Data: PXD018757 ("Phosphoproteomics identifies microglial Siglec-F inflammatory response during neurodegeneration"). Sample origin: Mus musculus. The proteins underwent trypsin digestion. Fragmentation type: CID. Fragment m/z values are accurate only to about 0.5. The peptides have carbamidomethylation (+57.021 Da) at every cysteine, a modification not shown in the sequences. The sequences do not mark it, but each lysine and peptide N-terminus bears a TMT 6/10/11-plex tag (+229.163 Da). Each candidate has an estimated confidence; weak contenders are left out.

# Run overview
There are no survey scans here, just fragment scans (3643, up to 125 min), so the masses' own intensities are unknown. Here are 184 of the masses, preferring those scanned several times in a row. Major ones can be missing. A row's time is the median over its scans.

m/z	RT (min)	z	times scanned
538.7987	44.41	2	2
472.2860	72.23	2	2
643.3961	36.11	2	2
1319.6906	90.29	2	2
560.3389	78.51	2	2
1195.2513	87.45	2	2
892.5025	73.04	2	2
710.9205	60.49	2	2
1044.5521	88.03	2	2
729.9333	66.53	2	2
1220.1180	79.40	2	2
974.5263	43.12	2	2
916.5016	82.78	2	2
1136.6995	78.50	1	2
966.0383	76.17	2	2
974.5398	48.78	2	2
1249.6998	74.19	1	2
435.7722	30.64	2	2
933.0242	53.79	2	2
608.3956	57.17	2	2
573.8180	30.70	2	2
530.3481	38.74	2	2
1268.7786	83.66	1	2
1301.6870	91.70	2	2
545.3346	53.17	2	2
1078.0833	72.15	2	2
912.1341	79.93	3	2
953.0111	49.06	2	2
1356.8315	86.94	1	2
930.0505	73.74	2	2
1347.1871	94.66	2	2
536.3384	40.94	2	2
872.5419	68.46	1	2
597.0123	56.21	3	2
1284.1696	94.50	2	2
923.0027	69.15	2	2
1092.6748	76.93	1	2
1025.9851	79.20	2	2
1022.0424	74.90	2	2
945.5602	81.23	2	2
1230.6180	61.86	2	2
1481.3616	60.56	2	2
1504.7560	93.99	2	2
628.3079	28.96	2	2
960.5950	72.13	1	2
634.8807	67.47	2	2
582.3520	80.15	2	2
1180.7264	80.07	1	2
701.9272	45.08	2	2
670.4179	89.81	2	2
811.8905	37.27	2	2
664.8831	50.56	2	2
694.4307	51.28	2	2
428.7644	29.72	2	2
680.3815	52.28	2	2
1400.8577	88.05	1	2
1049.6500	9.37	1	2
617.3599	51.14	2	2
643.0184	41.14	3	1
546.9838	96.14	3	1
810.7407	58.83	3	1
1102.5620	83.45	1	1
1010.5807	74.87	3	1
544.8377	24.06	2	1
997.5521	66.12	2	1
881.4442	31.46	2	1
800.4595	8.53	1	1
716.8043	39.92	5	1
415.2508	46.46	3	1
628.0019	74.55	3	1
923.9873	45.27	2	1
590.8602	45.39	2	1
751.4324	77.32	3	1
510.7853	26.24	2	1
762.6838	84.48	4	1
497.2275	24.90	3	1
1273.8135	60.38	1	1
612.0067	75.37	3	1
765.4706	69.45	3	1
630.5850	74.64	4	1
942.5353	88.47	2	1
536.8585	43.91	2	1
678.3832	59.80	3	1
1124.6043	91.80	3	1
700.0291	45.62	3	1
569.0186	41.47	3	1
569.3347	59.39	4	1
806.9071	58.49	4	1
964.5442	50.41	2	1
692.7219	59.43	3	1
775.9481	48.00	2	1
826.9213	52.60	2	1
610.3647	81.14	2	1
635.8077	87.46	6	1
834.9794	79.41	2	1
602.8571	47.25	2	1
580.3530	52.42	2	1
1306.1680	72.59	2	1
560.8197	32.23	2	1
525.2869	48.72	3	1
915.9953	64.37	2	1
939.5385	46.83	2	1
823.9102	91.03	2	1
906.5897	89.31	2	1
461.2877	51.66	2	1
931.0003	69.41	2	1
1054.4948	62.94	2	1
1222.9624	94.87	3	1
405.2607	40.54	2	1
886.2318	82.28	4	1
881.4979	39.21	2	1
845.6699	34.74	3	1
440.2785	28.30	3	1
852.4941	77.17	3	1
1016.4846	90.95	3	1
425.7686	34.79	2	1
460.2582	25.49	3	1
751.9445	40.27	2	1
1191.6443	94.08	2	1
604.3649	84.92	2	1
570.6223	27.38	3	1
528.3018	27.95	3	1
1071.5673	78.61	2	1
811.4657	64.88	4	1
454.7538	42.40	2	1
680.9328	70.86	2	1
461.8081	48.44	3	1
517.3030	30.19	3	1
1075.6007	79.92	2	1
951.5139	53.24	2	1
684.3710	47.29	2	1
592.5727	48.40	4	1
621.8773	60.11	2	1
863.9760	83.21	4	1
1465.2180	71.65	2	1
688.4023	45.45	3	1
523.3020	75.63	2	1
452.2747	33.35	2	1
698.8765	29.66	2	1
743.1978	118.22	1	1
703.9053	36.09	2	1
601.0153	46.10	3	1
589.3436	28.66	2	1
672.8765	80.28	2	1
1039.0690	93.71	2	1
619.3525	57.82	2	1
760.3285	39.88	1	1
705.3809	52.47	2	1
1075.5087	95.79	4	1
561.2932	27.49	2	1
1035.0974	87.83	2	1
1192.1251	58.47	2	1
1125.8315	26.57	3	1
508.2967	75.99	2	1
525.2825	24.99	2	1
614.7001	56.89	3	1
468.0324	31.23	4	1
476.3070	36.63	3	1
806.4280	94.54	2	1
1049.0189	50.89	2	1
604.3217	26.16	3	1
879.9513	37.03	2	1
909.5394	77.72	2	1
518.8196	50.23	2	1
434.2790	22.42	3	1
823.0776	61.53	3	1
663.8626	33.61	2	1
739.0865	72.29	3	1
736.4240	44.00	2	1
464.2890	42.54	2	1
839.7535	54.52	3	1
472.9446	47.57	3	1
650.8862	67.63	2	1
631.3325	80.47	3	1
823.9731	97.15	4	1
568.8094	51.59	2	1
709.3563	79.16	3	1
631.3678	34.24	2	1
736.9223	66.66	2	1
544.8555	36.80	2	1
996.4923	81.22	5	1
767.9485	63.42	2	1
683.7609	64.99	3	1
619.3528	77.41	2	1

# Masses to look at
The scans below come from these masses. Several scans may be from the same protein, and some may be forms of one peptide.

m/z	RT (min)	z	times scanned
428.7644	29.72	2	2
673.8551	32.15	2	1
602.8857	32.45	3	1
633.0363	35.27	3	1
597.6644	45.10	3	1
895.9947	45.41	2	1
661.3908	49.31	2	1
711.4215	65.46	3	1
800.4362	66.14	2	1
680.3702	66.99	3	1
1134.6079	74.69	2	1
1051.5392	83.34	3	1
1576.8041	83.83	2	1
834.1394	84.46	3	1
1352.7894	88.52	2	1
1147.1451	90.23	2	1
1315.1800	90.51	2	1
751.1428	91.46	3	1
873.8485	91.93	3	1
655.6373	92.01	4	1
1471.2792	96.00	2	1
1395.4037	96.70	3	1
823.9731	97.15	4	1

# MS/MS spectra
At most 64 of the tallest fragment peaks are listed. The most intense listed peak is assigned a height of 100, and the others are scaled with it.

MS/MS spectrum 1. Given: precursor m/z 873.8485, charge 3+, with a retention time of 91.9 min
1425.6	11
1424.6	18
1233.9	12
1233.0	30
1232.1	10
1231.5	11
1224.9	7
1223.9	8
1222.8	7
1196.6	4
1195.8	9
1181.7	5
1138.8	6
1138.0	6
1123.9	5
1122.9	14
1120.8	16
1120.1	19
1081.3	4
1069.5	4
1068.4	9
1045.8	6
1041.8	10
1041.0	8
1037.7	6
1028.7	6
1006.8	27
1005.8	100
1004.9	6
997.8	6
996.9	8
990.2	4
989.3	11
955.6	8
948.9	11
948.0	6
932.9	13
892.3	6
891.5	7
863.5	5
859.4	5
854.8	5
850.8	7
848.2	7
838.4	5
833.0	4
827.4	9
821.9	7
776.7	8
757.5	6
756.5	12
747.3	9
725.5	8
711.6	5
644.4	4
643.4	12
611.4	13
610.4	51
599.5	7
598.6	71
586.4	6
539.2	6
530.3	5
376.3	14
Proposed peptide: DNALLAQLIQDKLDAYK (99%)
Ion assignments: {"1005.8": "b14(2+)", "598.6": "y11(3+) or y6(2+)", "610.4": "y3", "1424.6": "b11", "376.3": "y1", "1122.9": "b16(2+)", "932.9": "y12(2+)", "611.4": "y3 13C", "756.5": "b5", "643.4": "b4", "1425.6": "b11 13C", "989.3": "y13(2+)", "827.4": "b6", "1195.8": "y6", "1068.4": "b8", "776.7": "y9(2+)", "1041.0": "b15(2+)", "725.5": "y4", "955.6": "b7", "891.5": "b12(2+)", "948.0": "b13(2+)", "539.2": "y2", "1045.8": "y14(2+)", "757.5": "b5 13C", "530.3": "b3", "838.4": "y5", "1181.7": "b9", "1069.5": "b8 13C", "1081.3": "y15(2+)", "833.0": "y10(2+)", "644.4": "b4 13C"}

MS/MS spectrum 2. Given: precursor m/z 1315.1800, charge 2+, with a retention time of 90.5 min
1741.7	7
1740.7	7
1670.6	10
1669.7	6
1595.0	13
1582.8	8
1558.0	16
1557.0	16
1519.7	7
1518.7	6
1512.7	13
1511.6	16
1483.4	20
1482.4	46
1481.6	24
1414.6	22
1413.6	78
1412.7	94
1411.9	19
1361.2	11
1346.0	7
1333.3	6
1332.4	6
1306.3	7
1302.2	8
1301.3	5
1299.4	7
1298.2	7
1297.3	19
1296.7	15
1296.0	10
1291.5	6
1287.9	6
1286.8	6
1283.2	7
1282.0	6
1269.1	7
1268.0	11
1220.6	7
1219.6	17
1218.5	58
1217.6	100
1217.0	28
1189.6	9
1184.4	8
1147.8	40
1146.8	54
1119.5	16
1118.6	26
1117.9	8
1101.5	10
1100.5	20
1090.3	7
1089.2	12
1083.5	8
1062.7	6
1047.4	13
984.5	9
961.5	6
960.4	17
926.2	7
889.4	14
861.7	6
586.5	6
Proposed peptide: GILSCEASAVPMAEFQWFK (90%)
Ion assignments: {"1217.6": "b10", "1412.7": "y9", "1413.6": "y9 13C", "1218.5": "b10 13C", "1118.6": "b9", "1100.5": "b9-H2O", "960.4": "b7", "1511.6": "y10", "1119.5": "b9 13C", "1296.7": "b11-H2O", "889.4": "b6", "1512.7": "y10 13C", "1047.4": "b8", "1101.5": "b9-H2O 13C", "1189.6": "a10", "984.5": "y5", "1184.4": "y7", "1582.8": "y11", "1306.3": "precursor-H2O(2+)", "961.5": "b7 13C", "1669.7": "y12"}

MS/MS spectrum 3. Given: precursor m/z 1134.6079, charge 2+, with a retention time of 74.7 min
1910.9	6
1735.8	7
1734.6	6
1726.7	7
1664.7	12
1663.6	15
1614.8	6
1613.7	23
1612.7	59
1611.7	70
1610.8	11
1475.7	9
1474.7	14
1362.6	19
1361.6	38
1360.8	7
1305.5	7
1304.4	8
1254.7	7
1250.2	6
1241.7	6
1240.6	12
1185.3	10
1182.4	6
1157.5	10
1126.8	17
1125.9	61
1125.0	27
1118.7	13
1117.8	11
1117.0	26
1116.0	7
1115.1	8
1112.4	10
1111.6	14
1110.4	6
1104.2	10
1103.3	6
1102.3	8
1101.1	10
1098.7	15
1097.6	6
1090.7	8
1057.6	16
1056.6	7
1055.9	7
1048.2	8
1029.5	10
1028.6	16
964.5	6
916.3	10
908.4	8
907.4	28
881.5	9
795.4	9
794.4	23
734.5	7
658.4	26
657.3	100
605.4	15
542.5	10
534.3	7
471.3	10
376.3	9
Proposed peptide: QLADHLGFEFFEASAK (99%)
Ion assignments: {"657.3": "b4", "1611.7": "y12", "1125.9": "precursor-H2O(2+)", "1612.7": "y12 13C", "1361.6": "y10", "907.4": "b6", "658.4": "b4 13C", "794.4": "b5", "1362.6": "y10 13C", "1028.6": "y7", "1663.6": "b12", "605.4": "y4", "1474.7": "y11", "1111.6": "b8", "1664.7": "b12 13C", "1240.6": "b9", "1157.5": "y8", "542.5": "b3", "471.3": "b2", "1112.4": "b8 13C", "1029.5": "y7 13C", "1475.7": "y11 13C", "376.3": "y1", "881.5": "y6", "795.4": "b5 13C", "1304.4": "y9", "908.4": "b6 13C", "1305.5": "y9 13C", "1726.7": "y13", "534.3": "y3", "734.5": "y5", "1735.8": "b13 13C", "964.5": "b7", "1910.9": "y15", "1734.6": "b13", "1241.7": "b9 13C"}

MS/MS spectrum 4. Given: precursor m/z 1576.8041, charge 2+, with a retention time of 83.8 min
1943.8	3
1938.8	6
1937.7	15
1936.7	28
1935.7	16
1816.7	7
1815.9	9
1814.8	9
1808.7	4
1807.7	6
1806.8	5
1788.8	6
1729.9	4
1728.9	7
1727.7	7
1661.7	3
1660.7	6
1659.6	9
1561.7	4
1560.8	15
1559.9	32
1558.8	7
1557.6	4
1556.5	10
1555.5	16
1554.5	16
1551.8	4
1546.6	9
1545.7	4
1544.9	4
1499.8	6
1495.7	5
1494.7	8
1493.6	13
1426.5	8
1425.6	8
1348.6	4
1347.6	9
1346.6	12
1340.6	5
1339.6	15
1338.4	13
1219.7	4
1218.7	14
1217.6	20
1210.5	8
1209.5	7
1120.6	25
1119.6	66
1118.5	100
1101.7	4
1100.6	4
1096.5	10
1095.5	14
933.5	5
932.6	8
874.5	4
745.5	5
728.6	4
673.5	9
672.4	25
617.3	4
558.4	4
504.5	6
Proposed peptide: NTLNPYYNESFSFEVPFEQIQK (99%)
Ion assignments: {"1118.5": "y7", "1119.6": "y7 13C", "672.4": "b4", "1217.6": "y8", "1935.7": "b14", "1554.5": "b11-H2O", "1555.5": "b11-H2O 13C", "1218.7": "y8 13C", "1095.5": "b7", "1493.6": "y10", "1338.4": "b9", "1346.6": "y9", "1096.5": "b7 13C", "1659.6": "b12", "1815.9": "y13 13C", "1347.6": "y9 13C", "673.5": "b4 13C", "1814.8": "y13", "1425.6": "b10", "1494.7": "y10 13C", "932.6": "b6", "1426.5": "b10 13C", "1727.7": "y12", "1209.5": "b8", "1728.9": "y12 13C", "1660.7": "b12 13C", "1807.7": "b13 13C", "1788.8": "b13-H2O", "933.5": "b6 13C", "745.5": "y4", "1806.8": "b13", "1101.7": "y7-NH3", "874.5": "y5", "617.3": "y3", "1100.6": "y7-H2O", "558.4": "b3", "1943.8": "y14"}

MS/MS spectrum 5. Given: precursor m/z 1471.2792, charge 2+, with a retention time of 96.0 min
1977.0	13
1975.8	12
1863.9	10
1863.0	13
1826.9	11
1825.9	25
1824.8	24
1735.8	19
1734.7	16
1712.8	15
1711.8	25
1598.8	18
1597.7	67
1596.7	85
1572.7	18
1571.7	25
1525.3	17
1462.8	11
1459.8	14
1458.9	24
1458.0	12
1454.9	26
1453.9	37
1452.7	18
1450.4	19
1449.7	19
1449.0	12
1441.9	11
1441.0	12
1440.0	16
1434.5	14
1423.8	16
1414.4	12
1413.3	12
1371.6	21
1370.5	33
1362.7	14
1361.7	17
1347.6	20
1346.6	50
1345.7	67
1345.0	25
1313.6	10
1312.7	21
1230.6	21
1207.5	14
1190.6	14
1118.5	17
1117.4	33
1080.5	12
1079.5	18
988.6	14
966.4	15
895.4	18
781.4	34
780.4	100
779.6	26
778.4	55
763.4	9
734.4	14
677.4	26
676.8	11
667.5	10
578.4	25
Proposed peptide: YGQVTPLEIDILYQLADLYNASGR (99%)
Ion assignments: {"780.4": "y7", "1596.7": "y14", "1345.7": "b10", "1597.7": "y14 13C", "778.4": "b5", "1346.6": "b10 13C", "781.4": "y7 13C", "1370.5": "y12", "1117.4": "b8", "779.6": "b5 13C", "677.4": "b4", "1571.7": "b12", "578.4": "b3", "1825.9": "y16 13C", "1711.8": "y15", "1458.9": "b11", "1824.8": "y16", "1371.6": "y12 13C", "1230.6": "b9", "1735.8": "b13 13C", "1079.5": "y10", "895.4": "y8", "1572.7": "b12 13C", "1118.5": "b8 13C", "1734.7": "b13", "1712.8": "y15 13C", "966.4": "y9", "988.6": "b7", "1459.8": "b11 13C", "1207.5": "y11", "1977.0": "b15 13C", "1863.0": "b14", "1080.5": "y10 13C", "1975.8": "b15", "1863.9": "b14 13C", "667.5": "y6", "763.4": "y7-NH3"}

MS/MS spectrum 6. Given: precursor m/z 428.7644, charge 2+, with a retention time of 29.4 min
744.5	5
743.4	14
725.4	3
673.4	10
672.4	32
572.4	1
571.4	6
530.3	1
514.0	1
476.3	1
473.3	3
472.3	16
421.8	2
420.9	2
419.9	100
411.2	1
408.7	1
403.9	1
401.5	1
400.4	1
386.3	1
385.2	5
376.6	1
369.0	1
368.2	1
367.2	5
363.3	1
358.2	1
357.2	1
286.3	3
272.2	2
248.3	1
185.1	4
Proposed peptide: unknown

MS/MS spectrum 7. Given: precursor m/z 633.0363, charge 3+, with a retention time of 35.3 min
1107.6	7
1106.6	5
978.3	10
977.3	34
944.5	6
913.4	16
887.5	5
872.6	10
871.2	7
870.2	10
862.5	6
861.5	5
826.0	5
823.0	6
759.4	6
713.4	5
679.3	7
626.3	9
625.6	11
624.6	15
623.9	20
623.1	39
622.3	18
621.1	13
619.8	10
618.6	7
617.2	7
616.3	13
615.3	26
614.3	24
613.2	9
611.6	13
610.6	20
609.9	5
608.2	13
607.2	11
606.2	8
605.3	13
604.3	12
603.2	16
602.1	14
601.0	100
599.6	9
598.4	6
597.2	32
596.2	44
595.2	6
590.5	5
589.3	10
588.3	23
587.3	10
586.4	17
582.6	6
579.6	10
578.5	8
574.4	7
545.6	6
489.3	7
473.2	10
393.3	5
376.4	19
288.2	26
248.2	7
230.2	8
Proposed peptide: no confident match

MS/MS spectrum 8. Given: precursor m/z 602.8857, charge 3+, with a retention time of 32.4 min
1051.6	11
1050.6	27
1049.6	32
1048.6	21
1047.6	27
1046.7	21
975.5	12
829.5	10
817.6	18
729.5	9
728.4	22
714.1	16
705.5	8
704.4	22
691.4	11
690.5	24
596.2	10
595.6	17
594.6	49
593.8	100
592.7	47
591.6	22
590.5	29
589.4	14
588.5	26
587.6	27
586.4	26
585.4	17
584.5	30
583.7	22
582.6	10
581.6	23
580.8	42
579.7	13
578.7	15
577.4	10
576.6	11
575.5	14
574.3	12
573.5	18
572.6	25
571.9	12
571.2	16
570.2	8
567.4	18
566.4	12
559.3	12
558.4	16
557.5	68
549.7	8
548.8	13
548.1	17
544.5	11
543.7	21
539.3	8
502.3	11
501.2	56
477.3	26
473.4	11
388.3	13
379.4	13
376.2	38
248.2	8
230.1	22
Proposed peptide: no confident match

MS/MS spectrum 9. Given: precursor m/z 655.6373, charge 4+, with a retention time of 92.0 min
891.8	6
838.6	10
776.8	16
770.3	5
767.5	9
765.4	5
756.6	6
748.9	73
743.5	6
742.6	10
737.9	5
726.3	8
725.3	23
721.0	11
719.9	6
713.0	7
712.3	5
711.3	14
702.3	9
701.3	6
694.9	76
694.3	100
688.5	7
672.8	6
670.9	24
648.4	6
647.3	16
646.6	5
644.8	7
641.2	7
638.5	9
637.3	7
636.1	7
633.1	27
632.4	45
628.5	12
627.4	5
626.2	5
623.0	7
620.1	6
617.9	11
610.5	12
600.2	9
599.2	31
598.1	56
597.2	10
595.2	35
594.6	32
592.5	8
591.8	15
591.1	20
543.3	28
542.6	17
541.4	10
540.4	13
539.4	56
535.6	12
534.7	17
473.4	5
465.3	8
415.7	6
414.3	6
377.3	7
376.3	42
The same neutral mass as scan 1, at another charge and at about the same time. The peaks in common include that scan's b5, y1, y2, y3, y4, y5 and y9(2+).
Proposed peptide: DNALLAQLIQDKLDAYK (99%)
Ion assignments: {"539.4": "y2", "376.3": "y1", "725.3": "y4", "776.8": "y9(2+)", "591.8": "b9(2+)", "540.4": "y2 13C", "610.5": "y3", "838.6": "y5", "726.3": "y4 13C", "377.3": "y1 13C", "719.9": "y8(2+)", "756.6": "b5"}

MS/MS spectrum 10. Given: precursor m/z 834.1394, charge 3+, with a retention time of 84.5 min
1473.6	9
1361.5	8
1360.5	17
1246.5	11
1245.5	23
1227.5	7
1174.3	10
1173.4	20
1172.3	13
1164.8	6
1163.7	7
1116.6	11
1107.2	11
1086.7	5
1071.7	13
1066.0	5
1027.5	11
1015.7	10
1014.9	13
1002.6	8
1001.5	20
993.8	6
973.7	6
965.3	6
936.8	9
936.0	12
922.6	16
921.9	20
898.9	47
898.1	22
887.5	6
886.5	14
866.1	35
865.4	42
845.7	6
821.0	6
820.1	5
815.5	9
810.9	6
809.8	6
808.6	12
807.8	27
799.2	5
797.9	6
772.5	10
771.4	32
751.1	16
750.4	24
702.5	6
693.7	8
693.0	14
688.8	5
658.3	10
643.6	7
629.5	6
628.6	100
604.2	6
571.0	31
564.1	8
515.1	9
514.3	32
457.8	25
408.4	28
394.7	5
Proposed peptide: VKEVLLDEDDDLWIALR (99%)
Ion assignments: {"628.6": "b7(2+)", "898.9": "y15-H2O(2+)", "865.4": "b11(2+)", "514.3": "b5(2+)", "771.4": "y6", "571.0": "b6(2+)", "408.4": "b3(2+)", "807.8": "b10(2+)", "457.8": "b4(2+)", "750.4": "b9(2+)", "1245.5": "y10", "921.9": "b12(2+)", "1001.5": "y8", "1360.5": "y11", "693.0": "b8(2+)", "886.5": "y7", "1014.9": "b13(2+)", "1071.7": "b14(2+)", "1107.2": "b15(2+)", "1246.5": "y10 13C", "1116.6": "y9", "658.3": "y5", "772.5": "y6 13C", "1473.6": "y12", "815.5": "b3", "1002.6": "y8 13C", "1361.5": "y11 13C", "1227.5": "y10-H2O", "1163.7": "b16(2+)", "887.5": "y7 13C", "1086.7": "y16(2+)"}

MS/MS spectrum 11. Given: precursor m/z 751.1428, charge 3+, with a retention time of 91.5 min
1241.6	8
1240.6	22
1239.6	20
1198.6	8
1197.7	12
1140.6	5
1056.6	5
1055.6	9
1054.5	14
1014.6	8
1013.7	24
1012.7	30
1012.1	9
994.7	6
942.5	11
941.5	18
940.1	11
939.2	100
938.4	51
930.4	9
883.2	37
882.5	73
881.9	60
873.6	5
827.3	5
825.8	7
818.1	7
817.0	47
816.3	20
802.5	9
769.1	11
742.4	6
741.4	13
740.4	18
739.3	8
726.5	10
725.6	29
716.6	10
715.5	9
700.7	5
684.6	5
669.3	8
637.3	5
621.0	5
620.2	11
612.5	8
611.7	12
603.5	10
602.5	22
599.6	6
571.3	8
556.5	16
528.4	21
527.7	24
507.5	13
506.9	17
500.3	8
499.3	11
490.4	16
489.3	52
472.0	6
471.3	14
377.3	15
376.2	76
Proposed peptide: VAVLGASGGIGQPLSLLLK (99%)
Ion assignments: {"376.2": "y1", "882.5": "b17(2+)", "489.3": "y2", "938.4": "b18(2+)", "1012.7": "y7", "725.6": "b14(2+)", "1013.7": "y7 13C", "527.7": "b10(2+)", "602.5": "y3", "1239.6": "b12", "740.4": "b6", "941.5": "b9", "506.9": "y7(2+)", "490.4": "y2 13C", "556.5": "b11(2+)", "377.3": "y1 13C", "1054.5": "b10", "1197.7": "y9", "499.3": "b3", "942.5": "b9 13C", "769.1": "b15(2+)", "603.5": "y3 13C", "716.6": "b14-H2O(2+)", "1055.6": "b10 13C", "802.5": "y5", "715.5": "y4", "669.3": "b5 or b13(2+)", "1198.6": "y9 13C", "994.7": "y7-H2O", "599.6": "y9(2+)", "684.6": "y11(2+)", "1140.6": "y8"}

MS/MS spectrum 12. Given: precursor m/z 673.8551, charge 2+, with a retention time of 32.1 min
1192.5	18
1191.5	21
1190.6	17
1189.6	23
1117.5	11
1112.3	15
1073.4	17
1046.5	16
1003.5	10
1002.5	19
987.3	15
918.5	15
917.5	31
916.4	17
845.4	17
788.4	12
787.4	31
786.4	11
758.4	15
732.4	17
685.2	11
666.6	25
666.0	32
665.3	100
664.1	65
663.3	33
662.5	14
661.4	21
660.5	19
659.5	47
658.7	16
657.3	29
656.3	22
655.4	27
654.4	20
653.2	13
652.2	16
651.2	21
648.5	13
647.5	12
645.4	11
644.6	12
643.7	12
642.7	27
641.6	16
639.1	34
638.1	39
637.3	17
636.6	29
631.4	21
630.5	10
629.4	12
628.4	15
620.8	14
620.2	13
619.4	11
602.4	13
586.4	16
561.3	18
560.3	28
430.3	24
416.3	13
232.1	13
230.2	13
Proposed peptide: AEMNGLAAQGR (99%)
Ion assignments: {"665.3": "precursor-H2O(2+)", "917.5": "y9", "657.3": "b4-H2O", "655.4": "y7-NH3", "430.3": "b2", "732.4": "b5", "845.4": "b6", "916.4": "b7", "1046.5": "y10", "987.3": "b8", "918.5": "y9 13C", "232.1": "y2", "647.5": "a4", "786.4": "y8"}

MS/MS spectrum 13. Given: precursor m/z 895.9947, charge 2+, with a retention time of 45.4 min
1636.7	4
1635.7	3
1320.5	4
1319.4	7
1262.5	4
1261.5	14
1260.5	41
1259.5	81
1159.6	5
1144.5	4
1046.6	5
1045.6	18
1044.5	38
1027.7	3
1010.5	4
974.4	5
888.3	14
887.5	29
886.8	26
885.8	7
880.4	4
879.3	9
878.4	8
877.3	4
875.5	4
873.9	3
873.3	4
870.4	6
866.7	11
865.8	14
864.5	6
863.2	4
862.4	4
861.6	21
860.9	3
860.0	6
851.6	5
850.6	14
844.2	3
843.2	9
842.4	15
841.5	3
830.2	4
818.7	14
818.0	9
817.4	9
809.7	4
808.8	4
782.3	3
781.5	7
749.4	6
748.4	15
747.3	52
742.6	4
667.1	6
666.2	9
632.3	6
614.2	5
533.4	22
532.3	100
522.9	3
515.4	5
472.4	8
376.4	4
Proposed peptide: CLEDNLGIDKR (99%)
Ion assignments: {"532.3": "y2", "1259.5": "b9", "747.3": "b4", "1260.5": "b9 13C", "1044.5": "y7", "886.8": "precursor-H2O(2+)", "533.4": "y2 13C", "861.6": "b5", "1045.6": "y7 13C", "748.4": "b4 13C", "817.4": "y5", "632.3": "b3", "515.4": "y2-NH3", "1159.6": "y8", "614.2": "b3-H2O", "974.4": "b6", "862.4": "b5 13C", "1144.5": "b8", "1027.7": "y7-NH3", "522.9": "y7(2+)"}

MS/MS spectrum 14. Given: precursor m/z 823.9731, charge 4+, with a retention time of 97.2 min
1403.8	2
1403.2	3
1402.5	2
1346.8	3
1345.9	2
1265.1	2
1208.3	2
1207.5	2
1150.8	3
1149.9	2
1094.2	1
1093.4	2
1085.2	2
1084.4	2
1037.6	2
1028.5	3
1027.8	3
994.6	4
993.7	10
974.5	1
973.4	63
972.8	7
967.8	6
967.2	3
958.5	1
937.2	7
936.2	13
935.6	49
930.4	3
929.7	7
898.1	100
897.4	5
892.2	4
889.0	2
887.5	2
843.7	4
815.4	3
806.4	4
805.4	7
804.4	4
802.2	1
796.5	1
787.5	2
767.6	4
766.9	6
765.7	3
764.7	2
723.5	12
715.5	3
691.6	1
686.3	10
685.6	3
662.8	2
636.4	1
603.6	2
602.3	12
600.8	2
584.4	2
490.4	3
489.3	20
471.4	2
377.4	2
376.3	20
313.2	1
Proposed peptide: IEKELEAVCQDVLSLLDNYLIK (99%)
Ion assignments: {"376.3": "y1", "489.3": "y2", "602.3": "y3", "993.7": "b13(2+)", "686.3": "b8(2+)", "490.4": "y2 13C", "377.4": "y1 13C", "584.4": "y3-H2O", "471.4": "y2-H2O"}

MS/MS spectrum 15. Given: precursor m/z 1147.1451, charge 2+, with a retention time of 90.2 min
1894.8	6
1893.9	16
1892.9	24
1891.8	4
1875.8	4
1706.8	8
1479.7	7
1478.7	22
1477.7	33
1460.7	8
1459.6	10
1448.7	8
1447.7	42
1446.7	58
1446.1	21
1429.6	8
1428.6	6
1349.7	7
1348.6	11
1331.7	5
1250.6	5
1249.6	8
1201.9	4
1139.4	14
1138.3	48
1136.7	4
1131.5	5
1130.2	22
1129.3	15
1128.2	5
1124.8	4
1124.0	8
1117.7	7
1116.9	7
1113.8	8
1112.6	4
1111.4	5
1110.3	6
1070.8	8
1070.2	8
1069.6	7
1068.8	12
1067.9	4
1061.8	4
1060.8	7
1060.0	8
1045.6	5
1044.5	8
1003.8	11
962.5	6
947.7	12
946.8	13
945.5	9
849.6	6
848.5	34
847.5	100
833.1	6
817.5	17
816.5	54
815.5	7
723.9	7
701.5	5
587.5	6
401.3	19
Proposed peptide: KNDEVSSLDAFLDLIR (99%)
Ion assignments: {"847.5": "y7", "1446.7": "b9", "816.5": "b3", "1138.3": "precursor-H2O(2+)", "1447.7": "b9 13C", "848.5": "y7 13C", "1477.7": "y13", "1892.9": "b13", "1478.7": "y13 13C", "401.3": "y3", "817.5": "b3 13C", "1893.9": "b13 13C", "1003.8": "b14(2+)", "1348.6": "y12", "945.5": "b4", "1060.0": "b15(2+)", "1044.5": "b5", "1429.6": "b9-NH3", "1706.8": "y15", "1249.6": "y11", "1349.7": "y12 13C", "723.9": "b9(2+)", "1428.6": "b9-H2O", "587.5": "b1", "962.5": "y8", "701.5": "b2", "1250.6": "y11 13C", "1045.6": "b5 13C", "1875.8": "b13-NH3"}

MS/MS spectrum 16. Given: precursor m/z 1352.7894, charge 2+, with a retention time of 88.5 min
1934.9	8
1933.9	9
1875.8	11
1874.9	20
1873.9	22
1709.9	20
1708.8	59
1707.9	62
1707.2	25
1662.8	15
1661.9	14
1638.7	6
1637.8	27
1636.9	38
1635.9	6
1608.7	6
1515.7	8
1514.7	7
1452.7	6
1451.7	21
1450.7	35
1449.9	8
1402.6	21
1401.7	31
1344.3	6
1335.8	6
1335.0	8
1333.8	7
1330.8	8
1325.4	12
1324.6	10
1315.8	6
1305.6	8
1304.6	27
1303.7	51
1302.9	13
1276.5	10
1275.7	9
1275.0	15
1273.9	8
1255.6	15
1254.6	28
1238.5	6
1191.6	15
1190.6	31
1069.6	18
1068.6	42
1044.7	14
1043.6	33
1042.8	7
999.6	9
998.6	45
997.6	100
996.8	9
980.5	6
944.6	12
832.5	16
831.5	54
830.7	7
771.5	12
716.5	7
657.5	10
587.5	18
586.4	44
Proposed peptide: KEDLVFIFWAPENAPLK (99%)
Ion assignments: {"997.6": "y7", "1707.9": "b10", "1708.8": "b10 13C", "831.5": "b3", "1303.7": "b7", "998.6": "y7 13C", "586.4": "y3", "1068.6": "y8", "1636.9": "b9", "1450.7": "b8", "1043.6": "b5", "1401.7": "y10", "1190.6": "b6", "1254.6": "y9", "1637.8": "b9 13C", "1304.6": "b7 13C", "1873.9": "y14", "1451.7": "b8 13C", "1402.6": "y10 13C", "1874.9": "y14 13C", "1069.6": "y8 13C", "832.5": "b3 13C", "1255.6": "y9 13C", "1662.8": "y12 13C", "1191.6": "b6 13C", "1661.9": "y12", "1044.7": "b5 13C", "771.5": "y5", "944.6": "b4", "657.5": "y4", "1933.9": "b12", "1275.7": "a7", "1515.7": "y11 13C", "1934.9": "b12 13C", "716.5": "b2", "1514.7": "y11", "1608.7": "a9", "980.5": "y7-NH3"}

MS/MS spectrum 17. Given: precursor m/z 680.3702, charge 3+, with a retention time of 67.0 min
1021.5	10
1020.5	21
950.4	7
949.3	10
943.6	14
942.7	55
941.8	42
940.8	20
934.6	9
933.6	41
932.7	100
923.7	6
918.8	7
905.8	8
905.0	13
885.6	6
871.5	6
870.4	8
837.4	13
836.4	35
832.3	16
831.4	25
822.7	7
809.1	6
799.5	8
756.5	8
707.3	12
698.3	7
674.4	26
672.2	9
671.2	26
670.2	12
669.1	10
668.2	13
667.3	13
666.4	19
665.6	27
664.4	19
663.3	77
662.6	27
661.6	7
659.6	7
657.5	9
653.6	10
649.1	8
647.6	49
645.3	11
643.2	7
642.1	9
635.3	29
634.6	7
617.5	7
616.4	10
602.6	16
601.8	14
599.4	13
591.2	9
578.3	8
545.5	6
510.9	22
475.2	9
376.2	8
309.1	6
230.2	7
Proposed peptide: no reliable match

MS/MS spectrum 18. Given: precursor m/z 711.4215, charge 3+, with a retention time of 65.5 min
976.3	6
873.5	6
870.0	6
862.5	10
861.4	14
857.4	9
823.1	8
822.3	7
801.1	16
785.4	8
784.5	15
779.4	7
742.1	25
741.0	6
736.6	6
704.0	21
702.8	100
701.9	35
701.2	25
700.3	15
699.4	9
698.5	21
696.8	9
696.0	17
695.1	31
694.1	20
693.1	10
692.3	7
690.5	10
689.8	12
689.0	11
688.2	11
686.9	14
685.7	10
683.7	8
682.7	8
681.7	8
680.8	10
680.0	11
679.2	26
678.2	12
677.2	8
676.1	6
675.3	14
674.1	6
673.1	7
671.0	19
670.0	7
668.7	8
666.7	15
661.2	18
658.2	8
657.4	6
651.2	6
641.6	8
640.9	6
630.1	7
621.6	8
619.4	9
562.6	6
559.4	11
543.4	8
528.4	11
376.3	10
Proposed peptide: no peptide assigned

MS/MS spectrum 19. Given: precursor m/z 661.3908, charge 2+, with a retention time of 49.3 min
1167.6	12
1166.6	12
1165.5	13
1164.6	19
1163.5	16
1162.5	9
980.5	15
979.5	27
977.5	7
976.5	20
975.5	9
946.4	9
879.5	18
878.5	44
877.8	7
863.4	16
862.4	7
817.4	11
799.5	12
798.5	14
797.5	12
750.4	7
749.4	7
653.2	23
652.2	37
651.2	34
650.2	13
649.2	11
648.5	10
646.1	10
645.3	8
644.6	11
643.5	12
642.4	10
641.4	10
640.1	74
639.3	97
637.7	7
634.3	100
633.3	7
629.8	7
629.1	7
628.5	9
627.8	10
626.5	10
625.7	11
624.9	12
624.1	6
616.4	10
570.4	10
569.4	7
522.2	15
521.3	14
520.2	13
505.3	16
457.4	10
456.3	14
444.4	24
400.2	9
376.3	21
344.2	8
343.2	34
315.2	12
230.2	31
Proposed peptide: ITPFEEK (65%)
Ion assignments: {"634.3": "y3", "878.5": "y5", "652.2": "precursor-H2O(2+)", "343.2": "b1", "979.5": "y6", "444.4": "b2", "376.3": "y1", "879.5": "y5 13C", "505.3": "y2", "980.5": "y6 13C", "315.2": "a1", "817.4": "b5", "946.4": "b6"}

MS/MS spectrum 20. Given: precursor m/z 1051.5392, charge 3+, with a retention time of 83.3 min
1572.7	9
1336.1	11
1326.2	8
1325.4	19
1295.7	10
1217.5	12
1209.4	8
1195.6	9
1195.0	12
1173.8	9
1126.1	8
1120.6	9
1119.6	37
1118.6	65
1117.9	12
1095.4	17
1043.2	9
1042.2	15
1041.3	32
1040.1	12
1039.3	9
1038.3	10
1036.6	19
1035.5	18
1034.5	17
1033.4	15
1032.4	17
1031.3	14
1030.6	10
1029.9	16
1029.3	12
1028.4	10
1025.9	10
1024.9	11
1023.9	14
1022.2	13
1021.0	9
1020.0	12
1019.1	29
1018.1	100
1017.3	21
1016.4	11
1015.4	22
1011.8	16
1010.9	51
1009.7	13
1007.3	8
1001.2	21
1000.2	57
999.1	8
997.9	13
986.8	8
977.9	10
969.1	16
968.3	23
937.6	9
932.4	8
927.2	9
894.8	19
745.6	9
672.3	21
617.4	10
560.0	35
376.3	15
Same neutral mass as scan 4, in a different charge state and at about the same time. The peaks in common include scan 4's b4, b6, b7, b8, y3, y4, y7 and y8.
Proposed peptide: NTLNPYYNESFSFEVPFEQIQK (90%)
Ion assignments: {"1018.1": "b15(2+)", "1118.6": "y7", "1119.6": "y7 13C", "560.0": "y7(2+)", "968.3": "b14(2+)", "672.3": "b4", "1325.4": "b20(2+)", "1095.4": "b7", "1029.9": "y15(2+)", "376.3": "y1", "1217.5": "y8", "617.4": "y3", "1572.7": "b11", "745.6": "y4", "1195.6": "b18-H2O(2+)", "932.4": "b6", "1209.4": "b8"}

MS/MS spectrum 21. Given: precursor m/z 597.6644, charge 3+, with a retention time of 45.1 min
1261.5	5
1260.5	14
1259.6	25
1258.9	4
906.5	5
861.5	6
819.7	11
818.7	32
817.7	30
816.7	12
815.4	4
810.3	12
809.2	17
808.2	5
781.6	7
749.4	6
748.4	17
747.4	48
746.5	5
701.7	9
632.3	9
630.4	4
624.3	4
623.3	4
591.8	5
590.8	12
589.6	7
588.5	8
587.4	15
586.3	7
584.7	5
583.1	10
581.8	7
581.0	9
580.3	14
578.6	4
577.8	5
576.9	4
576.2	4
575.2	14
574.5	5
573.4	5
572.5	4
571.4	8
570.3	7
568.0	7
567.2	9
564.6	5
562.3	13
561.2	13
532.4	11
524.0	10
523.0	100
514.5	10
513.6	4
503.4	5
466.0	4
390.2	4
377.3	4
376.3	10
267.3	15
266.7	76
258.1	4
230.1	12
Same neutral mass as scan 13, in a different charge state and at about the same time. The peaks in common include scan 13's b3, b4, b5, b9, y2, y5 and y7(2+).
Proposed peptide: CLEDNLGIDKR (99%)
Ion assignments: {"523.0": "y7(2+)", "266.7": "y2(2+)", "747.4": "b4", "817.7": "y5", "1259.6": "b9", "809.2": "b10(2+)", "748.4": "b4 13C", "580.3": "y8(2+)", "1260.5": "b9 13C", "532.4": "y2", "632.3": "b3", "701.7": "y10(2+)", "571.4": "y8-H2O(2+)", "861.5": "b5", "503.4": "b2", "390.2": "b1", "466.0": "y6(2+)"}

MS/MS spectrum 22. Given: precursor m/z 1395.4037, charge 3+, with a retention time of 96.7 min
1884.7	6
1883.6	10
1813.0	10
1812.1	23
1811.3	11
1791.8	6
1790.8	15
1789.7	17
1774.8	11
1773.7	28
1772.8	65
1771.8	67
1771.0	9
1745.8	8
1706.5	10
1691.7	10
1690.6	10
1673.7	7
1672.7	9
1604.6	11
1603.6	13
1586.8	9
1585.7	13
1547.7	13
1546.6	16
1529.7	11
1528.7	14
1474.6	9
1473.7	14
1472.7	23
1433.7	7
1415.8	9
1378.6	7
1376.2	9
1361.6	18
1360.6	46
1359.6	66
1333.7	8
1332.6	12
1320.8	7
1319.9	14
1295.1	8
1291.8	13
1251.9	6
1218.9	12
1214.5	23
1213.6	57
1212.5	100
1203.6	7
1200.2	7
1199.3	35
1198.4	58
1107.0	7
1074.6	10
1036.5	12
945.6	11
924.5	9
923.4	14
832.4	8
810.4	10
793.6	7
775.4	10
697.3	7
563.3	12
Proposed peptide: FADVLGLEEETLGSVPSPACALLLLFPLTAQHENFR (90%)
Ion assignments: {"1212.5": "y10", "1771.8": "b15-H2O", "1359.6": "y11", "1772.8": "b15-H2O 13C", "1198.4": "y21(2+)", "1213.6": "y10 13C", "1360.6": "y11 13C", "1812.1": "y15", "1472.7": "y12", "1789.7": "b15", "1546.6": "b12", "1790.8": "b15 13C", "1319.9": "y24(2+)", "1473.7": "y12 13C", "1528.7": "b12-H2O", "1603.6": "b13", "1547.7": "b12 13C", "1585.7": "y13", "1036.5": "b18(2+)", "563.3": "b3", "1332.6": "b10", "1529.7": "b12-H2O 13C", "1604.6": "b13 13C", "945.6": "b7", "1811.3": "y33(2+)", "775.4": "b5", "1813.0": "y15 13C", "1074.6": "b8", "1376.2": "y25(2+)", "1586.8": "y13 13C", "1672.7": "b14-H2O", "832.4": "b6", "1333.7": "b10 13C", "1673.7": "b14-H2O 13C", "1433.7": "b11", "1203.6": "b9"}

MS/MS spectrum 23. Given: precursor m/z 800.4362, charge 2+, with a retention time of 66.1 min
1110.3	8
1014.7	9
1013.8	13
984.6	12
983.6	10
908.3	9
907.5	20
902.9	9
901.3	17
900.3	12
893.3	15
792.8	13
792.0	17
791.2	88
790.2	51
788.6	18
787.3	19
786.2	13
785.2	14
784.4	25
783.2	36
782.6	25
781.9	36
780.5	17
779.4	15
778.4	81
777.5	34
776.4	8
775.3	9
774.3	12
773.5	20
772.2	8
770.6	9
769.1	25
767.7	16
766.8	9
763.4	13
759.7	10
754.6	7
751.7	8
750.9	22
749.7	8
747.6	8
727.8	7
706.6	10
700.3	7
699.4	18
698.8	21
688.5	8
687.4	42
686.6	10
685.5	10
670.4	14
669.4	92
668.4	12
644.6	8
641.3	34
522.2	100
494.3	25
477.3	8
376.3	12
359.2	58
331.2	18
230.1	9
Proposed peptide: no confident match

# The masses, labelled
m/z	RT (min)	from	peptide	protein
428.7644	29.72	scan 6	not assigned	-
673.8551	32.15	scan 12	AEMNGLAAQGR	Aldoc
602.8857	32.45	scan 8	not assigned	-
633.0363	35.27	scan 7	not assigned	-
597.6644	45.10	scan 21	CLEDNLGIDKR	Slc1a2
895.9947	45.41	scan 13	CLEDNLGIDKR	Slc1a2
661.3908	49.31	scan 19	ITPFEEK (uncertain)	Mdh2, if the peptide is right
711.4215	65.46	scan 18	not assigned	-
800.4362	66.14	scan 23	not assigned	-
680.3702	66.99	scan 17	not assigned	-
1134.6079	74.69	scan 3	QLADHLGFEFFEASAK	Rab3a
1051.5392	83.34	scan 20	NTLNPYYNESFSFEVPFEQIQK	Syt1
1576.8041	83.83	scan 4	NTLNPYYNESFSFEVPFEQIQK	Syt1
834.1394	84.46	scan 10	VKEVLLDEDDDLWIALR	Stxbp1
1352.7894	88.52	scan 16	KEDLVFIFWAPENAPLK	Cfl1
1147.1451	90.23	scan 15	KNDEVSSLDAFLDLIR	Slc1a2
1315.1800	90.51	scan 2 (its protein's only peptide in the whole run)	GILSCEASAVPMAEFQWFK	Opcml (rests on one peptide)
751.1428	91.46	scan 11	VAVLGASGGIGQPLSLLLK	Mdh2
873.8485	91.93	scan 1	DNALLAQLIQDKLDAYK	Stxbp1
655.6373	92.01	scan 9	DNALLAQLIQDKLDAYK	Stxbp1
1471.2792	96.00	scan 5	YGQVTPLEIDILYQLADLYNASGR	Slc25a12
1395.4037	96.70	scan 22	FADVLGLEEETLGSVPSPACALLLLFPLTAQHENFR	Uchl1
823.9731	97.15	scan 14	IEKELEAVCQDVLSLLDNYLIK	Ywhag

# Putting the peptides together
- Scans 1, 9 and 10: 2 peptides of Syntaxin-binding protein 1 (Stxbp1, O08599). These scans cover residues 197-213 and 276-292 of its 594 residues.
- Scans 13, 15 and 21: 2 peptides of Excitatory amino acid transporter 2 (Slc1a2, P43006). These scans cover residues 158-173 and 373-383 of its 572 residues.